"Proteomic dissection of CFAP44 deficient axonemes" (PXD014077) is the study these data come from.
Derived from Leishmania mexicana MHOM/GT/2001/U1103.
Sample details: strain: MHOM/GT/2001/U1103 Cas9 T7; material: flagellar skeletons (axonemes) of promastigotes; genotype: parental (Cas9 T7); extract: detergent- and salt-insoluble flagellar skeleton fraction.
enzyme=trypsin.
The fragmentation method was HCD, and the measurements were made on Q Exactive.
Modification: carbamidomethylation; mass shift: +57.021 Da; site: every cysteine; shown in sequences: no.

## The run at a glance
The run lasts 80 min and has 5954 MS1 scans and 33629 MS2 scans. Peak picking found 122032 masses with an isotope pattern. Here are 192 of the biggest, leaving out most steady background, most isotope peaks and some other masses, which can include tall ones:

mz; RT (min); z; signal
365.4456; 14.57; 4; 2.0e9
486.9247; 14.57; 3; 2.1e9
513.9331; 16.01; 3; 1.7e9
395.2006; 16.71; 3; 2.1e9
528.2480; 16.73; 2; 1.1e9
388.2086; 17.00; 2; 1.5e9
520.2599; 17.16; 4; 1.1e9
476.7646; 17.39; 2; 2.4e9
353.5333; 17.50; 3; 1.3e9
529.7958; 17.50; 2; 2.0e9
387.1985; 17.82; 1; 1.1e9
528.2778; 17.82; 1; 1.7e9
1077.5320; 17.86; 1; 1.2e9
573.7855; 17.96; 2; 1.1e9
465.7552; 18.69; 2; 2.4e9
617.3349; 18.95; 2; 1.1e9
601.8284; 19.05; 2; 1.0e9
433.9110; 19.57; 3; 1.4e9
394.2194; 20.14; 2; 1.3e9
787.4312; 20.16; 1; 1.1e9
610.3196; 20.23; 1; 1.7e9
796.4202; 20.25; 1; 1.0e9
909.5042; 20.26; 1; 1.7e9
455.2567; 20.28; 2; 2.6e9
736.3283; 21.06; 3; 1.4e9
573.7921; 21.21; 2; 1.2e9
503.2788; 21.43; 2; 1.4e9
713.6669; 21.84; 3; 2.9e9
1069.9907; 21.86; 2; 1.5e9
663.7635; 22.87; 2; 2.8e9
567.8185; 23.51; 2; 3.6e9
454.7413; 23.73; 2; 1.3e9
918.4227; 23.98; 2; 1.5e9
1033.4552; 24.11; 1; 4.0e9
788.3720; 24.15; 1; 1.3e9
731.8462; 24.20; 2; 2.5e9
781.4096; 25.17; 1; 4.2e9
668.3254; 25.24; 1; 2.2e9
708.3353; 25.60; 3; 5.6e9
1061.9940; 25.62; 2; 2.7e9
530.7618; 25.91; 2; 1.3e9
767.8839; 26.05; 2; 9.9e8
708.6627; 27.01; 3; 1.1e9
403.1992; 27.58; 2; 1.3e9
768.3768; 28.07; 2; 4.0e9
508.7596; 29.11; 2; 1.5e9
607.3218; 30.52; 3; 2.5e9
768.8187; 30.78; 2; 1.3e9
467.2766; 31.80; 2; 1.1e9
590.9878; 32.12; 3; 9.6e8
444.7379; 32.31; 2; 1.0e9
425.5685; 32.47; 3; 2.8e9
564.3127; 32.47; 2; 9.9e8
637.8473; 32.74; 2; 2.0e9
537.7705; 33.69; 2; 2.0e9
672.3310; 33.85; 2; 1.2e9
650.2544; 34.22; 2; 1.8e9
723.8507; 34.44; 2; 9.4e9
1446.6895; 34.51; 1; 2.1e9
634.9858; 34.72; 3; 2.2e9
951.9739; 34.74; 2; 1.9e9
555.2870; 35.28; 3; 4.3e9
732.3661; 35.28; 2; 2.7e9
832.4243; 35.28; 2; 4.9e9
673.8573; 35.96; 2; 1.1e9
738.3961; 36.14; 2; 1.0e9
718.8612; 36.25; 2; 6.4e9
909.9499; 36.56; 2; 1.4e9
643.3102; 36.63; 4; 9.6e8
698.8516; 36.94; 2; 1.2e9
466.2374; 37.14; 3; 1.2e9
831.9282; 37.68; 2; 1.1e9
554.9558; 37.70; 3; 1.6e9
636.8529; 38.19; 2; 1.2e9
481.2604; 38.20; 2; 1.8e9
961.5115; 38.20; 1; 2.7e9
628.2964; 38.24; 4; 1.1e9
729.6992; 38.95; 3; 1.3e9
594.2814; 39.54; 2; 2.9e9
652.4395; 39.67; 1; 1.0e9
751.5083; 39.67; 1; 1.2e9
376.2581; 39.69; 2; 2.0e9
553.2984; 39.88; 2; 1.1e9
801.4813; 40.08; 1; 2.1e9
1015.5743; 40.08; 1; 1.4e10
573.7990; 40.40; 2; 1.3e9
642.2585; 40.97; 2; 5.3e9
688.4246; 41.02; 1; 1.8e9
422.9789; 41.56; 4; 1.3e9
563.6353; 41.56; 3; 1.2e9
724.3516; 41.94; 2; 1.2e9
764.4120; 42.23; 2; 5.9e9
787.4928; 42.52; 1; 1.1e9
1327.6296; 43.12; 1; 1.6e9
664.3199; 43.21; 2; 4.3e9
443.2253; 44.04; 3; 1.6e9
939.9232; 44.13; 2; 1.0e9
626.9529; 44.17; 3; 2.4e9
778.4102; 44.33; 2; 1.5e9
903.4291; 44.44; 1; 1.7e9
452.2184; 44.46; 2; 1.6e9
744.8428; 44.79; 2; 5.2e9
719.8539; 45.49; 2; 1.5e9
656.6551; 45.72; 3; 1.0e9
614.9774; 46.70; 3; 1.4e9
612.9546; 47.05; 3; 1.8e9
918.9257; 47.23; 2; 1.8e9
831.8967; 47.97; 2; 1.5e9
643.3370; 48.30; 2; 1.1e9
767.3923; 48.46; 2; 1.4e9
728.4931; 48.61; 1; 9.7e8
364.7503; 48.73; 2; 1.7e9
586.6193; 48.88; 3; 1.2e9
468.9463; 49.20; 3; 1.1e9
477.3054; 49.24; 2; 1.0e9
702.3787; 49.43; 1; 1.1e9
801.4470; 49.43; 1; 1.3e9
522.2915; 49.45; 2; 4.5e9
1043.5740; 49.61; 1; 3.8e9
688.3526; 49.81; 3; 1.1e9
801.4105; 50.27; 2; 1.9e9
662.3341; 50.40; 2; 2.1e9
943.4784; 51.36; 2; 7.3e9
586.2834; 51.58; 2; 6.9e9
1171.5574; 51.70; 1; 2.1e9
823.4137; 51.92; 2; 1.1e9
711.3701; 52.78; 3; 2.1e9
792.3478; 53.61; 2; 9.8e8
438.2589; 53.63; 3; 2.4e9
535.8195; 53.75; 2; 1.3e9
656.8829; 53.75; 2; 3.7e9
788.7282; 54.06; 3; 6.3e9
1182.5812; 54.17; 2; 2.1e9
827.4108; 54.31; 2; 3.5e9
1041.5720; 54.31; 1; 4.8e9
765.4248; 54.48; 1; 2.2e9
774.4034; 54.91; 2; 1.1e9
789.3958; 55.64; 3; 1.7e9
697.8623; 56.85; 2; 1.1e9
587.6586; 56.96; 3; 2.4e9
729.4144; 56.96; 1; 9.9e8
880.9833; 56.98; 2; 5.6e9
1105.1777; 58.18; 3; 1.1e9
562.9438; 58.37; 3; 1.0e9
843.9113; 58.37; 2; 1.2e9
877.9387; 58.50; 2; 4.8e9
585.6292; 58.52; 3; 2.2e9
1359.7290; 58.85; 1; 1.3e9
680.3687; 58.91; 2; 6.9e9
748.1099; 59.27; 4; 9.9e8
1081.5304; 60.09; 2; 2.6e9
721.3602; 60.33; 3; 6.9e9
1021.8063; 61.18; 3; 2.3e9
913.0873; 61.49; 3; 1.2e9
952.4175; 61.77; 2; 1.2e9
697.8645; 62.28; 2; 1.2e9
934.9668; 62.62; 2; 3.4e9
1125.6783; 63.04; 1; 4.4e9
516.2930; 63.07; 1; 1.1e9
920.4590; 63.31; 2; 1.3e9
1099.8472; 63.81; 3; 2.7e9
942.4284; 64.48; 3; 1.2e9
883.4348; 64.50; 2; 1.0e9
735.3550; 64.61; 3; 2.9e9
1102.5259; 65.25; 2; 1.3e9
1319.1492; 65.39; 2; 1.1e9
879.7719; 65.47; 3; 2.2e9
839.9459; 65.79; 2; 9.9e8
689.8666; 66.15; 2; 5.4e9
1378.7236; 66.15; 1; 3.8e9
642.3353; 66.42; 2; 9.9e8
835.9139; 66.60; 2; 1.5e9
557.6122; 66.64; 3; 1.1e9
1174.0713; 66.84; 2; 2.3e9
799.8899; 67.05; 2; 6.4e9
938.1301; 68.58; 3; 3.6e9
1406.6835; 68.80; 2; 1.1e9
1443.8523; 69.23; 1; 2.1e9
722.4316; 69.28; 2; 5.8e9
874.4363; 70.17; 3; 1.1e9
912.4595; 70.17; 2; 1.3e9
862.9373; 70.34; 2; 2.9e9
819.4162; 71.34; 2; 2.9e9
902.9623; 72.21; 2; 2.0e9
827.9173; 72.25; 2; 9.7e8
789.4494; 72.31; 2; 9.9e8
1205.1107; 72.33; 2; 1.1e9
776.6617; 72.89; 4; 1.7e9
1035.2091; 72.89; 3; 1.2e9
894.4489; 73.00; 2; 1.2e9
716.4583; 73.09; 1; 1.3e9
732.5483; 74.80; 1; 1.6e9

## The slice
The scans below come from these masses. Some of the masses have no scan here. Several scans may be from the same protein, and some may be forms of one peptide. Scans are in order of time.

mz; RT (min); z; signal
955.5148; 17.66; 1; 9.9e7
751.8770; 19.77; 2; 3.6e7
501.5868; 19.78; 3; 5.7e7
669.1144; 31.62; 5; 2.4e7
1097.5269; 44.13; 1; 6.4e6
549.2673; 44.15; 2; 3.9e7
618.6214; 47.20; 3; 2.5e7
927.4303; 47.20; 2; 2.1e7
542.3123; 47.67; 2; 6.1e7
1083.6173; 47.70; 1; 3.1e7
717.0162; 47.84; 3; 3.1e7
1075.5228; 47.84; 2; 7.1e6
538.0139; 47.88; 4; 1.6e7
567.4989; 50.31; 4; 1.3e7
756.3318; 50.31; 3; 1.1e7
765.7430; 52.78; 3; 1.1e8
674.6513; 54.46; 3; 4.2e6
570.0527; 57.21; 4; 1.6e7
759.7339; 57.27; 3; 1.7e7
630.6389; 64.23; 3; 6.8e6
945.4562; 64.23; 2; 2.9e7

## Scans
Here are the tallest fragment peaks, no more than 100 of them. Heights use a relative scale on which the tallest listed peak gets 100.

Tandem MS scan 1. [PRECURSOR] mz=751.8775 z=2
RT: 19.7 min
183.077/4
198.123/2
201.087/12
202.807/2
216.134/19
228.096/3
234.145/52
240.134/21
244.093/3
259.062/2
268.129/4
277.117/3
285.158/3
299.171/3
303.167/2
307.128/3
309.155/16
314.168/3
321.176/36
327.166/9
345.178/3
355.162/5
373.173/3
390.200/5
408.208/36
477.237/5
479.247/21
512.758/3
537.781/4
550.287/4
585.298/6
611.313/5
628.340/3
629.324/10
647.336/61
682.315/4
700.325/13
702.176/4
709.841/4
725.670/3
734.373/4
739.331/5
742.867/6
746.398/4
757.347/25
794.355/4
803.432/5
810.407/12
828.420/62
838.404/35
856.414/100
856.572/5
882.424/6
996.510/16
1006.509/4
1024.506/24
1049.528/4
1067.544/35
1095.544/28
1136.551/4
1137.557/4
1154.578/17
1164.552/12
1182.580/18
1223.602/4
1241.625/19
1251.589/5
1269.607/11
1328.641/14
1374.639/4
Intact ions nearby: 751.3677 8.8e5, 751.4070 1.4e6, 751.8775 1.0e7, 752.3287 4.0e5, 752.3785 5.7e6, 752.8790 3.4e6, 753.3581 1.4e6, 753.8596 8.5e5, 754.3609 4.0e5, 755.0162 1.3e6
Annotated peaks:
  234.145 y2 +SK
  321.176 y3 +S
  408.208 y4 +S
  479.247 y5 +A
  550.287 y6 +A
  647.336 y7 +P
  746.398 y8 +V
  803.432 y9 +G
  537.781 y11^2 +RD
  201.087 b2 +EA
  314.168 b3 +I
  585.298 b5 +DR
  700.325 b6 +D
  757.347 b7 +G
  856.414 b8 +V
  477.237 b9^2 +P
  1024.506 b10 +A
  512.758 b10^2
  1095.544 b11 +A
  1182.580 b12 +S
  1269.607 b13 +S
  216.134 y2-H2O
  303.167 y3-H2O
  390.200 y4-H2O
  629.324 y7-H2O
  183.077 b2-H2O
  682.315 b6-H2O
  739.331 b7-H2O
  838.404 b8-H2O
  1251.589 b13-H2O
  828.420 a8
  996.510 a10
  1067.544 a11
  1154.578 a12
  742.867 prec-H2O^2
  240.134 int PAA
  327.166 int PAAS
Rank 1: EAIDRDGVPAASSSK
ID confidence: secure, 99%
Other candidates: none

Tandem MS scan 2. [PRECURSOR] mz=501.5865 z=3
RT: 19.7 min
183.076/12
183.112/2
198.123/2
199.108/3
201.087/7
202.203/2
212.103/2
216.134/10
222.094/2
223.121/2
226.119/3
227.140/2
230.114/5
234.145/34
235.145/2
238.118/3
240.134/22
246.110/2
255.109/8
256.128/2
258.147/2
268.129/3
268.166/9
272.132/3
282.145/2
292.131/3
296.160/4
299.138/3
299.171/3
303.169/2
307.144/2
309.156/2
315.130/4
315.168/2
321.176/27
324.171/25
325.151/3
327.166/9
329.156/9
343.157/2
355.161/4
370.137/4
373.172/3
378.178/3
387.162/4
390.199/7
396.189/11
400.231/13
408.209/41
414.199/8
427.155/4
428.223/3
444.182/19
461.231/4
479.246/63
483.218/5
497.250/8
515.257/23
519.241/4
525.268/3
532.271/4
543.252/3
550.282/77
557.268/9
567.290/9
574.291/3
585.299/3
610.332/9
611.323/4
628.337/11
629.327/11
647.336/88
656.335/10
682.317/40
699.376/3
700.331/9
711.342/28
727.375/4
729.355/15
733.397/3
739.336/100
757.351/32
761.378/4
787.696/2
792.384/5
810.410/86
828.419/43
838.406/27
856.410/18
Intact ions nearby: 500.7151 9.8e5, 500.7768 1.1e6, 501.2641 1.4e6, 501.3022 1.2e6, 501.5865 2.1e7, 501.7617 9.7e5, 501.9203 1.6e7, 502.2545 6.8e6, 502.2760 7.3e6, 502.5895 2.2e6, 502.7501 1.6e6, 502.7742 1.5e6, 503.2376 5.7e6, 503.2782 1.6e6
Same neutral mass as scan 1, in a different charge state and at about the same time. Recurring here: scan 1's b7, b8, y2, y3, y4, y5, y6 and y7.
Annotated peaks:
  234.145 y2 +SK
  321.176 y3 +S
  408.209 y4 +S
  479.246 y5 +A
  550.282 y6 +A
  647.336 y7 +P
  324.171 y7^2
  201.087 b2 +EA
  585.299 b5 +IDR
  700.331 b6 +D
  757.351 b7 +G
  856.410 b8 +V
  216.134 y2-H2O
  303.169 y3-H2O
  390.199 y4-H2O
  461.231 y5-H2O
  532.271 y6-H2O
  629.327 y7-H2O
  315.168 y7-H2O^2
  183.076 b2-H2O
  296.160 b3-H2O
  567.290 b5-H2O
  682.317 b6-H2O
  739.336 b7-H2O
  838.406 b8-H2O
  729.355 a7
  828.419 a8
  212.103 int AAS-H2O
  230.114 int AAS
  240.134 int PAA
  246.110 int ASS
  268.166 int VPA
  327.166 int PAAS
  329.156 int RDG
  387.162 int DRD
  414.199 int PAASS
  428.223 int RDGV
  444.182 int DRDG
Rank 1: EAIDRDGVPAASSSK
ID confidence: secure, 99%
Other candidates: none

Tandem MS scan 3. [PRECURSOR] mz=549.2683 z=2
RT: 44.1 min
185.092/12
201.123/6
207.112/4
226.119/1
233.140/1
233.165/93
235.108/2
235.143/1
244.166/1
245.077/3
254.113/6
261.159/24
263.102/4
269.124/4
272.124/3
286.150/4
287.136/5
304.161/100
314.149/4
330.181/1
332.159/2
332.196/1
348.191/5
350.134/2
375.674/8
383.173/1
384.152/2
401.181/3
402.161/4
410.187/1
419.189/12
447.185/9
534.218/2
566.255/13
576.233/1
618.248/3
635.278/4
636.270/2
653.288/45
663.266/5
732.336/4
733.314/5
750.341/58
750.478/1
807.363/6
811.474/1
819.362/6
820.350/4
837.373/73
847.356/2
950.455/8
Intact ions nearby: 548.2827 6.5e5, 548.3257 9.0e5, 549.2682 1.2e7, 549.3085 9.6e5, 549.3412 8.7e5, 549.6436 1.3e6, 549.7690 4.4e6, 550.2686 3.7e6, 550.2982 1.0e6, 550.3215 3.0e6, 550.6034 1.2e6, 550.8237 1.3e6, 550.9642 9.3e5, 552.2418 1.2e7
Annotated peaks:
  304.161 y2 +ER
  419.189 y3 +D
  566.255 y4 +F
  653.288 y5 +S
  750.341 y6 +P
  375.674 y6^2
  837.373 y7 +S
  950.455 y8 +L
  261.159 b2 +FL
  348.191 b3 +S
  286.150 y2-H2O
  287.136 y2-NH3
  401.181 y3-H2O
  402.161 y3-NH3
  635.278 y5-H2O
  732.336 y6-H2O
  733.314 y6-NH3
  819.362 y7-H2O
  820.350 y7-NH3
  410.187 y7-H2O^2
  330.181 b3-H2O
  233.165 a2
  185.092 int SP
  201.123 int LS
  207.112 int SF-CO
  235.108 int SF
  245.077 int DE
  254.113 int SPS-H2O
  263.102 int FD
  272.124 int SPS
  314.149 int PSF-H2O
  332.159 int PSF
  350.134 int SFD
  447.185 int PSFD
  576.233 int PSFDE
Rank 1: FLSPSFDER
ID confidence: secure, 99%
Other candidates: none

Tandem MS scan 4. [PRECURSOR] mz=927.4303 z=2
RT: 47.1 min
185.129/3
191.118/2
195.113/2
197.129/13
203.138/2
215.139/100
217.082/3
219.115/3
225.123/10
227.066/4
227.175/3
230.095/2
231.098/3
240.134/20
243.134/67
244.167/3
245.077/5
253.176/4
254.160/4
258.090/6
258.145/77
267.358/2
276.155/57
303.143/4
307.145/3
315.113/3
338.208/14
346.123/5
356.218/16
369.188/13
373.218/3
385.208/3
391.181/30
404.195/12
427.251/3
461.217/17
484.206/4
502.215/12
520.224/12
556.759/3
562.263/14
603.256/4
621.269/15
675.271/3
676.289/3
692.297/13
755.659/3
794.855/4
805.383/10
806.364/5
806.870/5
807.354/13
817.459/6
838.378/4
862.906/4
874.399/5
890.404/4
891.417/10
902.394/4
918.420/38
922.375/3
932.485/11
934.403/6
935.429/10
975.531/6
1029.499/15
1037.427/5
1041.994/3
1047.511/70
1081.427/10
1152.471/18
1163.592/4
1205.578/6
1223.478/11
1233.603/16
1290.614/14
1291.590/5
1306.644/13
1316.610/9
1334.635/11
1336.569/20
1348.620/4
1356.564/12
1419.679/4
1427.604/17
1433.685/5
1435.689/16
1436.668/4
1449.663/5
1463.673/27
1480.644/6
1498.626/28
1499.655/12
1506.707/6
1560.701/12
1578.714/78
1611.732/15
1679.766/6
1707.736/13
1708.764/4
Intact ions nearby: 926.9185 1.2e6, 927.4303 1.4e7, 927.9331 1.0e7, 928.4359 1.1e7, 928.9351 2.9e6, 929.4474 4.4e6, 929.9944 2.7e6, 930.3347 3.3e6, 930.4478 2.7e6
Annotated peaks:
  276.155 y2 +EK
  391.181 y3 +D
  520.224 y4 +E
  621.269 y5 +T
  807.354 y6 +W
  922.375 y7 +D
  1356.564 y10 +YRD
  1427.604 y11 +A
  1498.626 y12 +A
  1611.732 y13 +L
  806.364 y13^2
  862.906 y14^2 +L
  243.134 b2 +EL
  356.218 b3 +L
  427.251 b4 +A
  817.459 b7 +AYR
  932.485 b8 +D
  1047.511 b9 +D
  1233.603 b10 +W
  1334.635 b11 +T
  1463.673 b12 +E
  1578.714 b13 +D
  1707.736 b14 +E
  258.145 y2-H2O
  502.215 y4-H2O
  603.256 y5-H2O
  1480.644 y12-H2O
  225.123 b2-H2O
  338.208 b3-H2O
  1029.499 b9-H2O
  1316.610 b11-H2O
  1560.701 b13-H2O
  215.139 a2
  1306.644 a11
  1435.689 a12
  918.420 prec-H2O^2
  185.129 int LA
  217.082 int ED-CO
  227.066 int ED-H2O
  227.175 int LL
  231.098 int TE
  245.077 int ED
  346.123 int TED
  806.870 y13^2 13C
Rank 1: ELLAAYRDDWTEDEK
ID confidence: secure, 99%
Other candidates: none

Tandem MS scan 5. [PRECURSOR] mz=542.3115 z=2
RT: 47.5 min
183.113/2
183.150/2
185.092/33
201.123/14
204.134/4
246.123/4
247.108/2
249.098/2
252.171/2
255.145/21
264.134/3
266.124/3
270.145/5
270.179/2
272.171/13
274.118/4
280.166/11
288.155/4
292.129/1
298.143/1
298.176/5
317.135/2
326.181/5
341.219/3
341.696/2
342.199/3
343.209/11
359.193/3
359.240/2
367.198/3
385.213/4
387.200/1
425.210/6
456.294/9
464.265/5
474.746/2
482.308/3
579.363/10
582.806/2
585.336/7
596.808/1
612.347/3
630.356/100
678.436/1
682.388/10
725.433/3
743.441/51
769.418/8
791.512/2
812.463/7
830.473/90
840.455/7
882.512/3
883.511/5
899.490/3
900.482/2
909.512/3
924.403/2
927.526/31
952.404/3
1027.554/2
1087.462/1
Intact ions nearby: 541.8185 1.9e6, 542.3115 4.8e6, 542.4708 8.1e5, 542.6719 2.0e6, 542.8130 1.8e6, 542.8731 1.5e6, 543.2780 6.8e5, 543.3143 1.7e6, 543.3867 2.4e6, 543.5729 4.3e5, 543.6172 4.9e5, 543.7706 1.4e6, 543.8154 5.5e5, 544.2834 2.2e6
Annotated peaks:
  272.171 y2 +PR
  343.209 y3 +A
  456.294 y4 +L
  630.356 y6 +SS
  743.441 y7 +I
  830.473 y8 +S
  927.526 y9 +P
  464.265 y9^2
  909.512 b10
  255.145 y2-NH3
  326.181 y3-NH3
  612.347 y6-H2O
  725.433 y7-H2O
  183.113 int SI-H2O
  185.092 int PS
  201.123 int SI
  270.145 int SIS-H2O
  280.166 int PSI-H2O
  288.155 int SIS
  298.176 int PSI
  359.193 int SSLA
Rank 1: GVPSISSLAPR
ID confidence: secure, 99%
Other candidates: none

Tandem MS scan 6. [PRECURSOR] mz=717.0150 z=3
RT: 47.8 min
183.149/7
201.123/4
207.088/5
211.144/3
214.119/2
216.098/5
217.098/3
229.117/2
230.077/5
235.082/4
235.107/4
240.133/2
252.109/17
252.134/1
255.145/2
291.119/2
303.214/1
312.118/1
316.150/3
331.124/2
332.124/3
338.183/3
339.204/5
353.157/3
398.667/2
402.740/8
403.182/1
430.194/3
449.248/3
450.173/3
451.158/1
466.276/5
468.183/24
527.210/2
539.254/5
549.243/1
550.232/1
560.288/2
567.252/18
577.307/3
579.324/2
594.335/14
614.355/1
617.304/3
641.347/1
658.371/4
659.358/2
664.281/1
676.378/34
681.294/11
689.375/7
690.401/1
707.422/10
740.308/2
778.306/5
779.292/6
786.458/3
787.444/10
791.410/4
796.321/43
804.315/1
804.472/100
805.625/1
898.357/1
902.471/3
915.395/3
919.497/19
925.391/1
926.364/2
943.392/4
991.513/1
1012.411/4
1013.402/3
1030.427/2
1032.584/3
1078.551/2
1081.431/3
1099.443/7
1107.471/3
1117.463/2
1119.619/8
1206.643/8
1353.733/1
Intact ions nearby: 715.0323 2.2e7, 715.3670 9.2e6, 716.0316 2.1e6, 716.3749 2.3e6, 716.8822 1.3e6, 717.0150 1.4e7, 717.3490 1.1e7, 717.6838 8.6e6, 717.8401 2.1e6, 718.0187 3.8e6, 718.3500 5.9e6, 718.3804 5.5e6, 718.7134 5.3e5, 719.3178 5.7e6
Annotated peaks:
  303.214 y2 +RK
  466.276 y3 +Y
  594.335 y4 +Q
  707.422 y5 +L
  804.472 y6 +P
  402.740 y6^2
  919.497 y7 +D
  1032.584 y8 +I
  1119.619 y9 +S
  1206.643 y10 +S
  252.109 b2 +HN
  353.157 b3 +T
  468.183 b4 +D
  567.252 b5 +V
  681.294 b6 +N
  796.321 b7 +D
  398.667 b7^2
  943.392 b8 +F
  1030.427 b9 +S
  1117.463 b10 +S
  449.248 y3-NH3
  577.307 y4-NH3
  690.401 y5-NH3
  787.444 y6-NH3
  902.471 y7-NH3
  235.082 b2-NH3
  450.173 b4-H2O
  451.158 b4-NH3
  549.243 b5-H2O
  550.232 b5-NH3
  778.306 b7-H2O
  779.292 b7-NH3
  925.391 b8-H2O
  926.364 b8-NH3
  1012.411 b9-H2O
  1013.402 b9-NH3
  1099.443 b10-H2O
  915.395 b16-NH3^2
  539.254 a5
  183.149 int PL-CO
  201.123 int SI
  211.144 int PL
  214.119 int VN
  216.098 int NT
  217.098 int FS-H2O
  229.117 int ID
  230.077 int ND
  235.107 int FS
  316.150 int TDV
  331.124 int NTD
  339.204 int PLQ
  403.182 int SSID
  430.194 int NTDV
  658.371 int PLQYR
Rank 1: HNTDVNDFSSIDPLQYRK
ID confidence: secure, 99%
Other candidates: none

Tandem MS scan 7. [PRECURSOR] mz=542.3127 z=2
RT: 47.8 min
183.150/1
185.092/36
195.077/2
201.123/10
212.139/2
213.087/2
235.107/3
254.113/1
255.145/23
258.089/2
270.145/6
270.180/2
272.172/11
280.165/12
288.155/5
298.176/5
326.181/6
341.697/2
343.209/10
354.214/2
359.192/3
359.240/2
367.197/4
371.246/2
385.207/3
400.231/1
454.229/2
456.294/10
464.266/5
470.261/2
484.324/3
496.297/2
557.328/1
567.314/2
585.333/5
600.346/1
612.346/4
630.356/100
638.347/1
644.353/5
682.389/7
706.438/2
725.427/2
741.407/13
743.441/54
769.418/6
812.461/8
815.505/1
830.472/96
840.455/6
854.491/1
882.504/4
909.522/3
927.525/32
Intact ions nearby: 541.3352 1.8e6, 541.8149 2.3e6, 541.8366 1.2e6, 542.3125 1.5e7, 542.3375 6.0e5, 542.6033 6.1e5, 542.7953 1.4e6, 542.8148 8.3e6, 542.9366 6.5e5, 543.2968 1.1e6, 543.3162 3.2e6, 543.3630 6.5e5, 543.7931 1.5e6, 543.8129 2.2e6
The same precursor as scan 5 and at about the same time. Recurring here: that scan's y2, y3, y4, y6, y7, y8, y9 and y9^2.
Annotated peaks:
  272.172 y2 +PR
  343.209 y3 +A
  456.294 y4 +L
  630.356 y6 +SS
  743.441 y7 +I
  830.472 y8 +S
  927.525 y9 +P
  464.266 y9^2
  741.407 b8
  255.145 y2-NH3
  326.181 y3-NH3
  612.346 y6-H2O
  725.427 y7-H2O
  909.522 y9-H2O
  185.092 int PS
  201.123 int SI
  270.145 int SIS-H2O
  280.165 int PSI-H2O
  288.155 int SIS
  298.176 int PSI
  359.192 int SSLA
  385.207 int PSIS
Rank 1: GVPSISSLAPR
ID confidence: secure, 99%
Other candidates: none

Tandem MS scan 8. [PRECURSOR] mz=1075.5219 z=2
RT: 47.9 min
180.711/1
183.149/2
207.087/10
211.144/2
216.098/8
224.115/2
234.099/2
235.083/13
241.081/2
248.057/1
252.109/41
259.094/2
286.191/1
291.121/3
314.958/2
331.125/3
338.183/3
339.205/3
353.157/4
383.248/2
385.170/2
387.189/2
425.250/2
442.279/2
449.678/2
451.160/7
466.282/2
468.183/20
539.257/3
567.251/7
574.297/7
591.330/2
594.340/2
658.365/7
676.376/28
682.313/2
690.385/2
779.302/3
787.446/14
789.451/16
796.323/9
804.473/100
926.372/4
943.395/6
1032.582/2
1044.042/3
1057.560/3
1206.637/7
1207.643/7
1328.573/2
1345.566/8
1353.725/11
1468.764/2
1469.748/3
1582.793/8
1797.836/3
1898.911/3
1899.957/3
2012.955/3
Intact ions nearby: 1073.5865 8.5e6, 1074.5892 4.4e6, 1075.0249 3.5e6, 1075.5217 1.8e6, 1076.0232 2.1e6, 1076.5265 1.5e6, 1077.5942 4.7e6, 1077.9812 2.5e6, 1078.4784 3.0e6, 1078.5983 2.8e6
Annotated peaks:
  466.282 y3 +YRK
  594.340 y4 +Q
  804.473 y6 +PL
  1032.582 y8 +ID
  1206.637 y10 +SS
  1353.725 y11 +F
  1582.793 y13 +ND
  252.109 b2 +HN
  353.157 b3 +T
  468.183 b4 +D
  567.251 b5 +V
  796.323 b7 +ND
  943.395 b8 +F
  1345.566 b12
  286.191 y2-NH3
  690.385 y5-NH3
  787.446 y6-NH3
  234.099 b2-H2O
  235.083 b2-NH3
  451.160 b4-NH3
  779.302 b7-NH3
  926.372 b8-NH3
  224.115 a2
  539.257 a5
  183.149 int PL-CO
  211.144 int PL
  216.098 int NT
  331.125 int NTD
  339.205 int PLQ
  658.365 int PLQYR
  1207.643 y10 13C
Rank 1: HNTDVNDFSSIDPLQYRK isolated at M+1
ID confidence: secure, 99%
Other candidates: none

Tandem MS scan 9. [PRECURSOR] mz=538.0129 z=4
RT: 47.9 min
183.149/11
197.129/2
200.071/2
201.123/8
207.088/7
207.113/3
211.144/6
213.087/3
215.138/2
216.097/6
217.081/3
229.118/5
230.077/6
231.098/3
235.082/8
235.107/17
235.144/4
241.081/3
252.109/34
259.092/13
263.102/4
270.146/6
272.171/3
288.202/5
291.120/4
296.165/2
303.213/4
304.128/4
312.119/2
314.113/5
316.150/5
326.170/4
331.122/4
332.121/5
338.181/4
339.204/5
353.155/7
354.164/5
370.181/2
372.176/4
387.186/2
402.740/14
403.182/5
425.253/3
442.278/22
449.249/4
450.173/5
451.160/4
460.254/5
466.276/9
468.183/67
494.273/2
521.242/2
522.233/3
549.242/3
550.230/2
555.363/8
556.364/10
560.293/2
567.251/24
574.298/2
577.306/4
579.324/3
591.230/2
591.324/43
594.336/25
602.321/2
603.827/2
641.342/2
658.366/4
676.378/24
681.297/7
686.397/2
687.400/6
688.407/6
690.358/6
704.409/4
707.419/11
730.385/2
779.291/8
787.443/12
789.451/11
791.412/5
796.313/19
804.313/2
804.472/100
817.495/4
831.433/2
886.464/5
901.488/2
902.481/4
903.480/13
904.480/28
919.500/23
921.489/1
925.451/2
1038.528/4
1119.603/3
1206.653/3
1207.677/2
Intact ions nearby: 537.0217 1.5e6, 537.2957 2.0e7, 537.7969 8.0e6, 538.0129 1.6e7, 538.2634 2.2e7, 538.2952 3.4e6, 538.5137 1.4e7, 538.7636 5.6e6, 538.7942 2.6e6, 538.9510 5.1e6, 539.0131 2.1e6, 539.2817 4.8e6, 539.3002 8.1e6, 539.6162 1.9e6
Same neutral mass as scan 6, at another charge and at about the same time. Shared peaks include scan 6's y2, y3, y4, y5, y6, y6^2, y7 and y10.
Annotated peaks:
  303.213 y2 +RK
  466.276 y3 +Y
  594.336 y4 +Q
  707.419 y5 +L
  804.472 y6 +P
  402.740 y6^2
  919.500 y7 +D
  460.254 y7^2
  1206.653 y10 +SSI
  603.827 y10^2
  252.109 b2 +HN
  353.155 b3 +T
  468.183 b4 +D
  567.251 b5 +V
  681.297 b6 +N
  449.249 y3-NH3
  577.306 y4-NH3
  787.443 y6-NH3
  901.488 y7-H2O
  902.481 y7-NH3
  235.082 b2-NH3
  450.173 b4-H2O
  451.160 b4-NH3
  549.242 b5-H2O
  550.230 b5-NH3
  779.291 b7-NH3
  183.149 int PL-CO
  201.123 int SI
  207.113 int FS-CO
  211.144 int PL
  213.087 int DP
  216.097 int NT
  217.081 int TD
  229.118 int ID
  230.077 int ND
  235.107 int FS
  263.102 int DF
  316.150 int TDV
  326.170 int IDP
  331.122 int NTD
  339.204 int PLQ
  403.182 int SSID
  658.366 int PLQYR
Rank 1: HNTDVNDFSSIDPLQYRK
ID confidence: secure, 99%
Other candidates: none
Looks chimeric with: AVDTMIPIGR, 2+, precursor 536.80. Ions: b4 387.186, y4 442.278, y5 555.363, y6 686.397

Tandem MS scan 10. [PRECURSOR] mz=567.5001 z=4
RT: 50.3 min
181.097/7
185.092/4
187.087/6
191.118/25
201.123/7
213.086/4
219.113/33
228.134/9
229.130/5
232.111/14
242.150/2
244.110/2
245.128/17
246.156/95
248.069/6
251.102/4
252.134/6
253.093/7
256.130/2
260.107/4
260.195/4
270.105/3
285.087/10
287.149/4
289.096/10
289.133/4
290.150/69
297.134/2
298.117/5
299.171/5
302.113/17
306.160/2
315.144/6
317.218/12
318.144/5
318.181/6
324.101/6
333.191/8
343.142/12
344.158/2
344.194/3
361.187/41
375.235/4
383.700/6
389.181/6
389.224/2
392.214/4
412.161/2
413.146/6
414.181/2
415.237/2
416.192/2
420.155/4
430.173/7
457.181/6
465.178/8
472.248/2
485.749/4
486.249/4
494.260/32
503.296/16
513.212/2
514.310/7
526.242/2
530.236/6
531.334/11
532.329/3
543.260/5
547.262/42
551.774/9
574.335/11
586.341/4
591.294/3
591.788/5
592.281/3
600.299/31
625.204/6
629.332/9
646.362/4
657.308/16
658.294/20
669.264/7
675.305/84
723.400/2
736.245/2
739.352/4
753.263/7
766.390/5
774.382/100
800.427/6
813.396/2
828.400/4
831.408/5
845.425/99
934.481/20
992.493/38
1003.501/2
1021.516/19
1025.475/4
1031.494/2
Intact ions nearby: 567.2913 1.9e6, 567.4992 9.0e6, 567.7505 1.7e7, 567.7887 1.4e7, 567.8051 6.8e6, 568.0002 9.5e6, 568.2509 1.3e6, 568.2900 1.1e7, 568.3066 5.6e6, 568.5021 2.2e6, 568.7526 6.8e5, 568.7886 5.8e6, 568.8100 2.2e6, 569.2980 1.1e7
Annotated peaks:
  531.334 y4
  646.362 y5 +D
  392.214 y6^2 +H
  494.260 y8^2 +GF
  551.774 y9^2 +D
  600.299 y10^2 +P
  302.113 b2 +WD
  465.178 b3 +Y
  625.204 b4 +C
  753.263 b5 +Q
  514.310 y4-NH3
  629.332 y5-NH3
  766.390 y6-NH3
  383.700 y6-NH3^2
  485.749 y8-NH3^2
  543.260 y9-NH3^2
  591.294 y10-H2O^2
  591.788 y10-NH3^2
  736.245 b5-NH3
  486.249 y8-NH3^2 13C
Rank 1: WDYCQWEPDGFHDTVRR
ID confidence: probable, 90%
Other candidates: none
Looks chimeric with: LSCVTAWGLK, 2+, precursor 567.80. Ions: b2 201.123, y2 260.195, y3 317.218, y4 503.296, y5 574.335, y8 934.481, y9 1021.516

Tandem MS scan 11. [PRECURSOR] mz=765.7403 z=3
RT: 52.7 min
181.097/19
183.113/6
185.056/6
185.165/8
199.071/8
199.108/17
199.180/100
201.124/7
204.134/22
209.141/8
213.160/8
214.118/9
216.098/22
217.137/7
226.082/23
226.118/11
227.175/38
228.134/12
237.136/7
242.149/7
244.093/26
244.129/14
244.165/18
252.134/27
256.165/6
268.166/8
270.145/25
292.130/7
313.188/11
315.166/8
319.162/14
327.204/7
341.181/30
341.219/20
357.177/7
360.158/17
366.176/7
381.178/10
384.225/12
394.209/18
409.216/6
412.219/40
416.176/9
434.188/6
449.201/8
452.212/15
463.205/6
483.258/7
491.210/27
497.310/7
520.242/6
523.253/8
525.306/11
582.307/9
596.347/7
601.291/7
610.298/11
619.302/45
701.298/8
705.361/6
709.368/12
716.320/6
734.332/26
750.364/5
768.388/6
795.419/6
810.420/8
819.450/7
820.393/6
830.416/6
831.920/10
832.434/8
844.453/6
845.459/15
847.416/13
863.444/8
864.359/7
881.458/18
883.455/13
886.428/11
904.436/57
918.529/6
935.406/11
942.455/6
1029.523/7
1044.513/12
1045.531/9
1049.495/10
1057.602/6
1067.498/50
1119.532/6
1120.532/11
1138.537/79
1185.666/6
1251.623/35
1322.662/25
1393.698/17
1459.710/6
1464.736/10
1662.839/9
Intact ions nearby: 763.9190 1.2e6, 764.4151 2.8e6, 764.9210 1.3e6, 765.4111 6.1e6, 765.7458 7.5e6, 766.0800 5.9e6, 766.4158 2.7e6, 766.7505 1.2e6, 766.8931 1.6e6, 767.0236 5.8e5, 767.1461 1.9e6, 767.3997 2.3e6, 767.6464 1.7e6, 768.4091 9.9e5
Annotated peaks:
  244.165 y2 +PK
  883.455 y7
  360.158 b3 +LMD
  610.298 b5 +IH
  709.368 b6 +V
  810.420 b7 +T
  881.458 b8 +A
  1044.513 b9 +Y
  244.129 y4-NH3^2
  819.450 y7-CH4SO
  1185.666 y11-CH4SO
  863.444 b8-H2O
  217.137 a2
  582.307 a5
Rank 1: LMDIHVTAYPGLVNQHM[Oxidation]LPK isolated at M+2
ID confidence: uncertain, 50%
Other candidates: none

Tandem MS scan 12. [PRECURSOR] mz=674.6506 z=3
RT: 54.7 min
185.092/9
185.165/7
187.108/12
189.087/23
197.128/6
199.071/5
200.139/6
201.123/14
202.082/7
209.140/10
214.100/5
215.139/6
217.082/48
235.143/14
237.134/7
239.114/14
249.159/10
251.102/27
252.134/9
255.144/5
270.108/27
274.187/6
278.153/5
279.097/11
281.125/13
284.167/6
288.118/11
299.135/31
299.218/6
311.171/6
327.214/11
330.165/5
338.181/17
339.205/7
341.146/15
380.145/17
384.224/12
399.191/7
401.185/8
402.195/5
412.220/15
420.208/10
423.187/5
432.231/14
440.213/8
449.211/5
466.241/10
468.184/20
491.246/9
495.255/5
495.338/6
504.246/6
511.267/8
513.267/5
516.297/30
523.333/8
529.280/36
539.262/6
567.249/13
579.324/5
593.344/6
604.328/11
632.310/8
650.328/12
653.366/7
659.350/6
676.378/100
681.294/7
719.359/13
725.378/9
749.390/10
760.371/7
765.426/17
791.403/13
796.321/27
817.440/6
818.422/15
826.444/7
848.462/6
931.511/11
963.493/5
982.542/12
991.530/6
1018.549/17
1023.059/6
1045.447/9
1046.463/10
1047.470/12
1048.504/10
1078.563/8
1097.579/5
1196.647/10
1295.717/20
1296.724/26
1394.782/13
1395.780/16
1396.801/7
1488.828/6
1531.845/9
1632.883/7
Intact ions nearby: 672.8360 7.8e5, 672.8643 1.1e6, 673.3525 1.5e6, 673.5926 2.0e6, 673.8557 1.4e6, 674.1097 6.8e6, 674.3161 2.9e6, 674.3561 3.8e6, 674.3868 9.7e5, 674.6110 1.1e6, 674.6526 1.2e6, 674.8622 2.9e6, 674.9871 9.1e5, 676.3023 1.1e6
Annotated peaks:
  338.181 y2 +YR
  466.241 y3 +Q
  579.324 y4 +L
  676.378 y5 +P
  791.403 y6 +D
  991.530 y8 +SI
  1078.563 y9 +S
  468.184 b4
  567.249 b5 +V
  681.294 b6 +N
  341.146 b6^2
  796.321 b7 +D
  449.211 y3-NH3
  659.350 y5-NH3
  339.205 int PLQ
Rank 1: HNTDVNDFSSIDPLQYR isolated at M+1
ID confidence: secure, 98%
Other candidates: none

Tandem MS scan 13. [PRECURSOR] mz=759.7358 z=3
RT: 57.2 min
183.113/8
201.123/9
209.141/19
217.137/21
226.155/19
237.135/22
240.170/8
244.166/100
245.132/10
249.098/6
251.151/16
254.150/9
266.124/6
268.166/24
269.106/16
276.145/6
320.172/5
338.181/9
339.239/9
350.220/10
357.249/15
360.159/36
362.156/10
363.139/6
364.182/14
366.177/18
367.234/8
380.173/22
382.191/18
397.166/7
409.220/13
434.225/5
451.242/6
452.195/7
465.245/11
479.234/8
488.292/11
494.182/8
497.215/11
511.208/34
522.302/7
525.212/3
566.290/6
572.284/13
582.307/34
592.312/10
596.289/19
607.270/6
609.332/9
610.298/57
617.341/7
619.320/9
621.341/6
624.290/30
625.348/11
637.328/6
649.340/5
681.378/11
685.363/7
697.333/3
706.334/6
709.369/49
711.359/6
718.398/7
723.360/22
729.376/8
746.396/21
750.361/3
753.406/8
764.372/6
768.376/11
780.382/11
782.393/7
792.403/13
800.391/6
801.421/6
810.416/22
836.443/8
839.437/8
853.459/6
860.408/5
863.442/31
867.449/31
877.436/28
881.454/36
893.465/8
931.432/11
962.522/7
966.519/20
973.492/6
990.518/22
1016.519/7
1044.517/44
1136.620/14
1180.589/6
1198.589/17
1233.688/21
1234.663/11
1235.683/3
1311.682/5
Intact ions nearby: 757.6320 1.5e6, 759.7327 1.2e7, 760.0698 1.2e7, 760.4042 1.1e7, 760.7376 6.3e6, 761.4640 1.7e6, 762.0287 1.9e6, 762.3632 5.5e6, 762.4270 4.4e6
Annotated peaks:
  244.166 y2 +PK
  357.249 y3 +L
  488.292 y4 +M
  625.348 y5 +H
  753.406 y6 +Q
  867.449 y7 +N
  434.225 y7^2
  966.519 y8 +V
  1136.620 y10 +GL
  617.341 y11^2 +P
  245.132 b2 +LM
  360.159 b3 +D
  610.298 b5 +IH
  709.369 b6 +V
  810.416 b7 +T
  881.454 b8 +A
  1044.517 b9 +Y
  1198.589 b11 +PG
  1311.682 b12 +L
  226.155 y2-H2O
  339.239 y3-H2O
  792.403 b7-H2O
  863.442 b8-H2O
  1180.589 b11-H2O
  217.137 a2
  582.307 a5
  681.378 a6
  853.459 a8
  1016.519 a9
  183.113 int VT-H2O
  201.123 int VT
  209.141 int HV-CO
  237.135 int HV
  251.151 int IH
  266.124 int QH
  268.166 int PGL
  269.106 int HM
  320.172 int HVT-H2O
  338.181 int HVT
  350.220 int IHV
  366.177 int DIH
  367.234 int PGLV
  382.191 int HML
  397.166 int QHM
  409.220 int HVTA
  465.245 int DIHV
  479.234 int VNQH
  497.215 int MDIH
  511.208 int NQHM
  609.332 int PGLVNQ
Rank 1: LMDIHVTAYPGLVNQHMLPK
ID confidence: secure, 99%
Other candidates: none

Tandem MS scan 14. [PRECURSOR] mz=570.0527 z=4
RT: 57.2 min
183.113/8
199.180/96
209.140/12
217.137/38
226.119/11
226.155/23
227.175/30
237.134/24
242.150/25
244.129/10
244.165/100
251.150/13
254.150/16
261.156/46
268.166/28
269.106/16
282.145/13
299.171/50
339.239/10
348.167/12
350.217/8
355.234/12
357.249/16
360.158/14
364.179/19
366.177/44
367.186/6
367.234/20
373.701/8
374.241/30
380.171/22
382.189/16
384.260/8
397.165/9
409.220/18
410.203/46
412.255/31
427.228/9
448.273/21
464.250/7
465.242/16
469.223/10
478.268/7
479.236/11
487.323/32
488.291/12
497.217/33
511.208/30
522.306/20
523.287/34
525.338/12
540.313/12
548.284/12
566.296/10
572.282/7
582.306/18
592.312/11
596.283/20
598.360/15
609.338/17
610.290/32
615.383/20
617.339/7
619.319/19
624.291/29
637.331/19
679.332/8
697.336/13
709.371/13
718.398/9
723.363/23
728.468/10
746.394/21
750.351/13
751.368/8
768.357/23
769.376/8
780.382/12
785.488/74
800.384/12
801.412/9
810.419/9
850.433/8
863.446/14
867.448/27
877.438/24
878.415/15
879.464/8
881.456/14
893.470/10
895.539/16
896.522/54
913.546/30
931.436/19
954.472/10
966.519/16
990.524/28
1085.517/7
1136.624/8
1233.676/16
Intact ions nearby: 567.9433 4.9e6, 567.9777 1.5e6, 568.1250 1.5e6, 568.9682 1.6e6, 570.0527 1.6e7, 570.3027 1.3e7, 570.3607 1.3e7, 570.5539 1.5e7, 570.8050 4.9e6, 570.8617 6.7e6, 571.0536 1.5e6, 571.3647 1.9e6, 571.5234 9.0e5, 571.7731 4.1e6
Same neutral mass as scan 13, in a different charge state and at about the same time. Recurring here: scan 13's b8, y2, y3, y4, y7, y8, y10 and y11^2.
Annotated peaks:
  244.165 y2 +PK
  357.249 y3 +L
  488.291 y4 +M
  867.448 y7 +NQH
  966.519 y8 +V
  1136.624 y10 +GL
  1233.676 y11 +P
  617.339 y11^2
  360.158 b3 +LMD
  709.371 b6 +IHV
  810.419 b7 +T
  881.456 b8 +A
  226.155 y2-H2O
  339.239 y3-H2O
  850.433 y7-NH3
  863.446 b8-H2O
  217.137 a2
Rank 1: LMDIHVTAYPGLVNQHMLPK
ID confidence: secure, 99%
Other candidates: none

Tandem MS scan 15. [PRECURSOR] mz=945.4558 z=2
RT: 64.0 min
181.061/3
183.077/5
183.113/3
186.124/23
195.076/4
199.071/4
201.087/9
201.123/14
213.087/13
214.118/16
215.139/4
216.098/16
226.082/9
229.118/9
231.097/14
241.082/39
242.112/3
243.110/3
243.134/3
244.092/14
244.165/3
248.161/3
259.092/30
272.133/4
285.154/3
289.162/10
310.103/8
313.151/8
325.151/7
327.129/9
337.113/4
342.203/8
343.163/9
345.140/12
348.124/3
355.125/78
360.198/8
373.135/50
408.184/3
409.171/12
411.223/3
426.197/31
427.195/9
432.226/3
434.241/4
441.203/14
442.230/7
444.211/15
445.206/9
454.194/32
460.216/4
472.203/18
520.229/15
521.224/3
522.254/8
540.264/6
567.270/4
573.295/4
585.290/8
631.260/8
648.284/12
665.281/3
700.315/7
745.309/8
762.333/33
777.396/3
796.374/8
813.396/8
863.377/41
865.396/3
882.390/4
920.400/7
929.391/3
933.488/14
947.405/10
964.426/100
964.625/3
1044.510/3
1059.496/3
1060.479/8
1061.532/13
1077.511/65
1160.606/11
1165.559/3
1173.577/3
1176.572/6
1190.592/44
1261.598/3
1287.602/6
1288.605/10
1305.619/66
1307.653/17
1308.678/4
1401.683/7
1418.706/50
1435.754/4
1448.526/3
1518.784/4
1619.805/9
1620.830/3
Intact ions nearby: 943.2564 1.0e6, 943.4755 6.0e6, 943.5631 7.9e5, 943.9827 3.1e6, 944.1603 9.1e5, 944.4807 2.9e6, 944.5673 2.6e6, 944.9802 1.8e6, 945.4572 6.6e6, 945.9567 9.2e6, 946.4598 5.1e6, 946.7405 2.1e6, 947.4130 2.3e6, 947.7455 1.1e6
Annotated peaks:
  289.162 y2 +NR
  360.198 y3 +A
  520.229 y4 +C
  648.284 y5 +Q
  762.333 y6 +N
  863.377 y7 +T
  964.426 y8 +T
  1077.511 y9 +L
  1190.592 y10 +L
  1305.619 y11 +D
  1418.706 y12 +L
  259.092 b2 +EE
  373.135 b3 +N
  472.203 b4 +V
  585.290 b5 +L
  700.315 b6 +D
  813.396 b7 +L
  272.133 y2-NH3
  631.260 y5-NH3
  745.309 y6-NH3
  947.405 y8-NH3
  1059.496 y9-H2O
  1060.479 y9-NH3
  1173.577 y10-NH3
  1287.602 y11-H2O
  1401.683 y12-NH3
  241.082 b2-H2O
  355.125 b3-H2O
  454.194 b4-H2O
  796.374 b7-NH3
  231.097 a2
  345.140 a3
  444.211 a4
  186.124 int NV-CO
  201.123 int LD-CO
  214.118 int NV
  215.139 int LT
  216.098 int TN
  226.082 int EN-H2O
  229.118 int LD
  243.110 int NQ
  244.092 int EN
  325.151 int ENV-H2O
  342.203 int LDL
  343.163 int ENV
  442.230 int NVLD
  445.206 int TTNQ
Rank 1: EENVLDLLTTNQCANR
ID confidence: secure, 99%
Other candidates: none

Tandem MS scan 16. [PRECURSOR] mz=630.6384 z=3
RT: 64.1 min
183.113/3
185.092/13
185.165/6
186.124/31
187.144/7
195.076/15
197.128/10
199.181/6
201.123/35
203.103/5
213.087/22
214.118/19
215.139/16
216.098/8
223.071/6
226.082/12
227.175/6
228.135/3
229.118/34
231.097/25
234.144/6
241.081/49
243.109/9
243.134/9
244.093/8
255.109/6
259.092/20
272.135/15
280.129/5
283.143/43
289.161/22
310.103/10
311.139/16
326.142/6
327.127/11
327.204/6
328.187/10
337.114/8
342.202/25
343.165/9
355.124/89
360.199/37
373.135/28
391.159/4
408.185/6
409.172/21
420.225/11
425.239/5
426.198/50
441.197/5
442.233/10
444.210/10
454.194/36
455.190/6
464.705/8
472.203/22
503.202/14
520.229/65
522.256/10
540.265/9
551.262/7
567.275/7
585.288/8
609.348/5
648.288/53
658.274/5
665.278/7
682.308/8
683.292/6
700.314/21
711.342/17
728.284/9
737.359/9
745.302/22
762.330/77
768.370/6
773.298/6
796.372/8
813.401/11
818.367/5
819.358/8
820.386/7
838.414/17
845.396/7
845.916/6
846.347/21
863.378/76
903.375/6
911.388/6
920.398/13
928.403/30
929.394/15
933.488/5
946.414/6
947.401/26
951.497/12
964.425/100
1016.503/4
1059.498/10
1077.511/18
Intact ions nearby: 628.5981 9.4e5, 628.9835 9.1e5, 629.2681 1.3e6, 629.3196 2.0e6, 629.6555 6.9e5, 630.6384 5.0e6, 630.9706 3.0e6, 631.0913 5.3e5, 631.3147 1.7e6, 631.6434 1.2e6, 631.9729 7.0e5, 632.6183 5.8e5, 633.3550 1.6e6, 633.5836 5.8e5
Same neutral mass as scan 15, in a different charge state and at about the same time. Recurring here: scan 15's y2, y3, y4, y5, y6, y7, y8 and y9.
Annotated peaks:
  289.161 y2 +NR
  360.199 y3 +A
  520.229 y4 +C
  648.288 y5 +Q
  762.330 y6 +N
  863.378 y7 +T
  964.425 y8 +T
  1077.511 y9 +L
  259.092 b2 +EE
  373.135 b3 +N
  472.203 b4 +V
  585.288 b5 +L
  700.314 b6 +D
  813.401 b7 +L
  272.135 y2-NH3
  503.202 y4-NH3
  745.302 y6-NH3
  846.347 y7-NH3
  946.414 y8-H2O
  947.401 y8-NH3
  1059.498 y9-H2O
  241.081 b2-H2O
  355.124 b3-H2O
  454.194 b4-H2O
  567.275 b5-H2O
  682.308 b6-H2O
  683.292 b6-NH3
  796.372 b7-NH3
  231.097 a2
  444.210 a4
  185.092 int TT-H2O
  186.124 int NV-CO
  187.144 int LT-CO
  197.128 int LT-H2O
  199.181 int LL-CO
  201.123 int LD-CO
  203.103 int TT
  214.118 int NV
  215.139 int LT
  216.098 int TN
  226.082 int EN-H2O
  227.175 int LL
  229.118 int LD
  243.109 int NQ
  244.093 int EN
  327.204 int NVL
  328.187 int VLD
  342.202 int LDL
Rank 1: EENVLDLLTTNQCANR
ID confidence: secure, 99%
Other candidates: none

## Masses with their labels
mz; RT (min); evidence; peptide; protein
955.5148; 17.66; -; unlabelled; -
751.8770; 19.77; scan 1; EAIDRDGVPAASSSK; Uncharacterized protein (E9AT32)
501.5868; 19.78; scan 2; EAIDRDGVPAASSSK; Uncharacterized protein (E9AT32)
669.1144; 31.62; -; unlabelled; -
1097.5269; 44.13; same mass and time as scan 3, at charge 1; FLSPSFDER; Uncharacterized protein (E9AT32)
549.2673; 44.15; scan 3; FLSPSFDER; Uncharacterized protein (E9AT32)
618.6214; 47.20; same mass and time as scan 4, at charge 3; ELLAAYRDDWTEDEK; Uncharacterized protein (E9AT32)
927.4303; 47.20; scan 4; ELLAAYRDDWTEDEK; Uncharacterized protein (E9AT32)
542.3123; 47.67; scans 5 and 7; GVPSISSLAPR; Uncharacterized protein (E9AT32)
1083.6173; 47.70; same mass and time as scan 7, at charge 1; GVPSISSLAPR; Uncharacterized protein (E9AT32)
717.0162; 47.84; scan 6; HNTDVNDFSSIDPLQYRK; Uncharacterized protein (E9AT32)
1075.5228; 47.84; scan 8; HNTDVNDFSSIDPLQYRK isolated at M+1; Uncharacterized protein (E9AT32)
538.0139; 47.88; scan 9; HNTDVNDFSSIDPLQYRK; Uncharacterized protein (E9AT32)
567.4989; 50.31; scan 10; WDYCQWEPDGFHDTVRR; Uncharacterized protein (E9AT32)
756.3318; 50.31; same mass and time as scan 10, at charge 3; WDYCQWEPDGFHDTVRR; Uncharacterized protein (E9AT32)
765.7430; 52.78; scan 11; LMDIHVTAYPGLVNQHM[Oxidation]LPK isolated at M+2 (uncertain); Uncharacterized protein (E9AT32), if the peptide is right
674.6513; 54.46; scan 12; HNTDVNDFSSIDPLQYR isolated at M+1; Uncharacterized protein (E9AT32)
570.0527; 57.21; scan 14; LMDIHVTAYPGLVNQHMLPK; Uncharacterized protein (E9AT32)
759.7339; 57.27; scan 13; LMDIHVTAYPGLVNQHMLPK; Uncharacterized protein (E9AT32)
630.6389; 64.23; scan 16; EENVLDLLTTNQCANR; Uncharacterized protein (E9AT32)
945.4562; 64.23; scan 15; EENVLDLLTTNQCANR; Uncharacterized protein (E9AT32)

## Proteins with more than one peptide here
- Scans 1, 2, 3, 4, 5, 6, 7, 8, 9, 10, 12, 13, 14, 15 and 16: 9 peptides of Uncharacterized protein (LMXM_36_2550, E9AT32). These scans cover residues 26-40, 44-81, 97-112, 130-140, 146-154 and 159-190 of its 373 residues. Scan 11 may belong here too.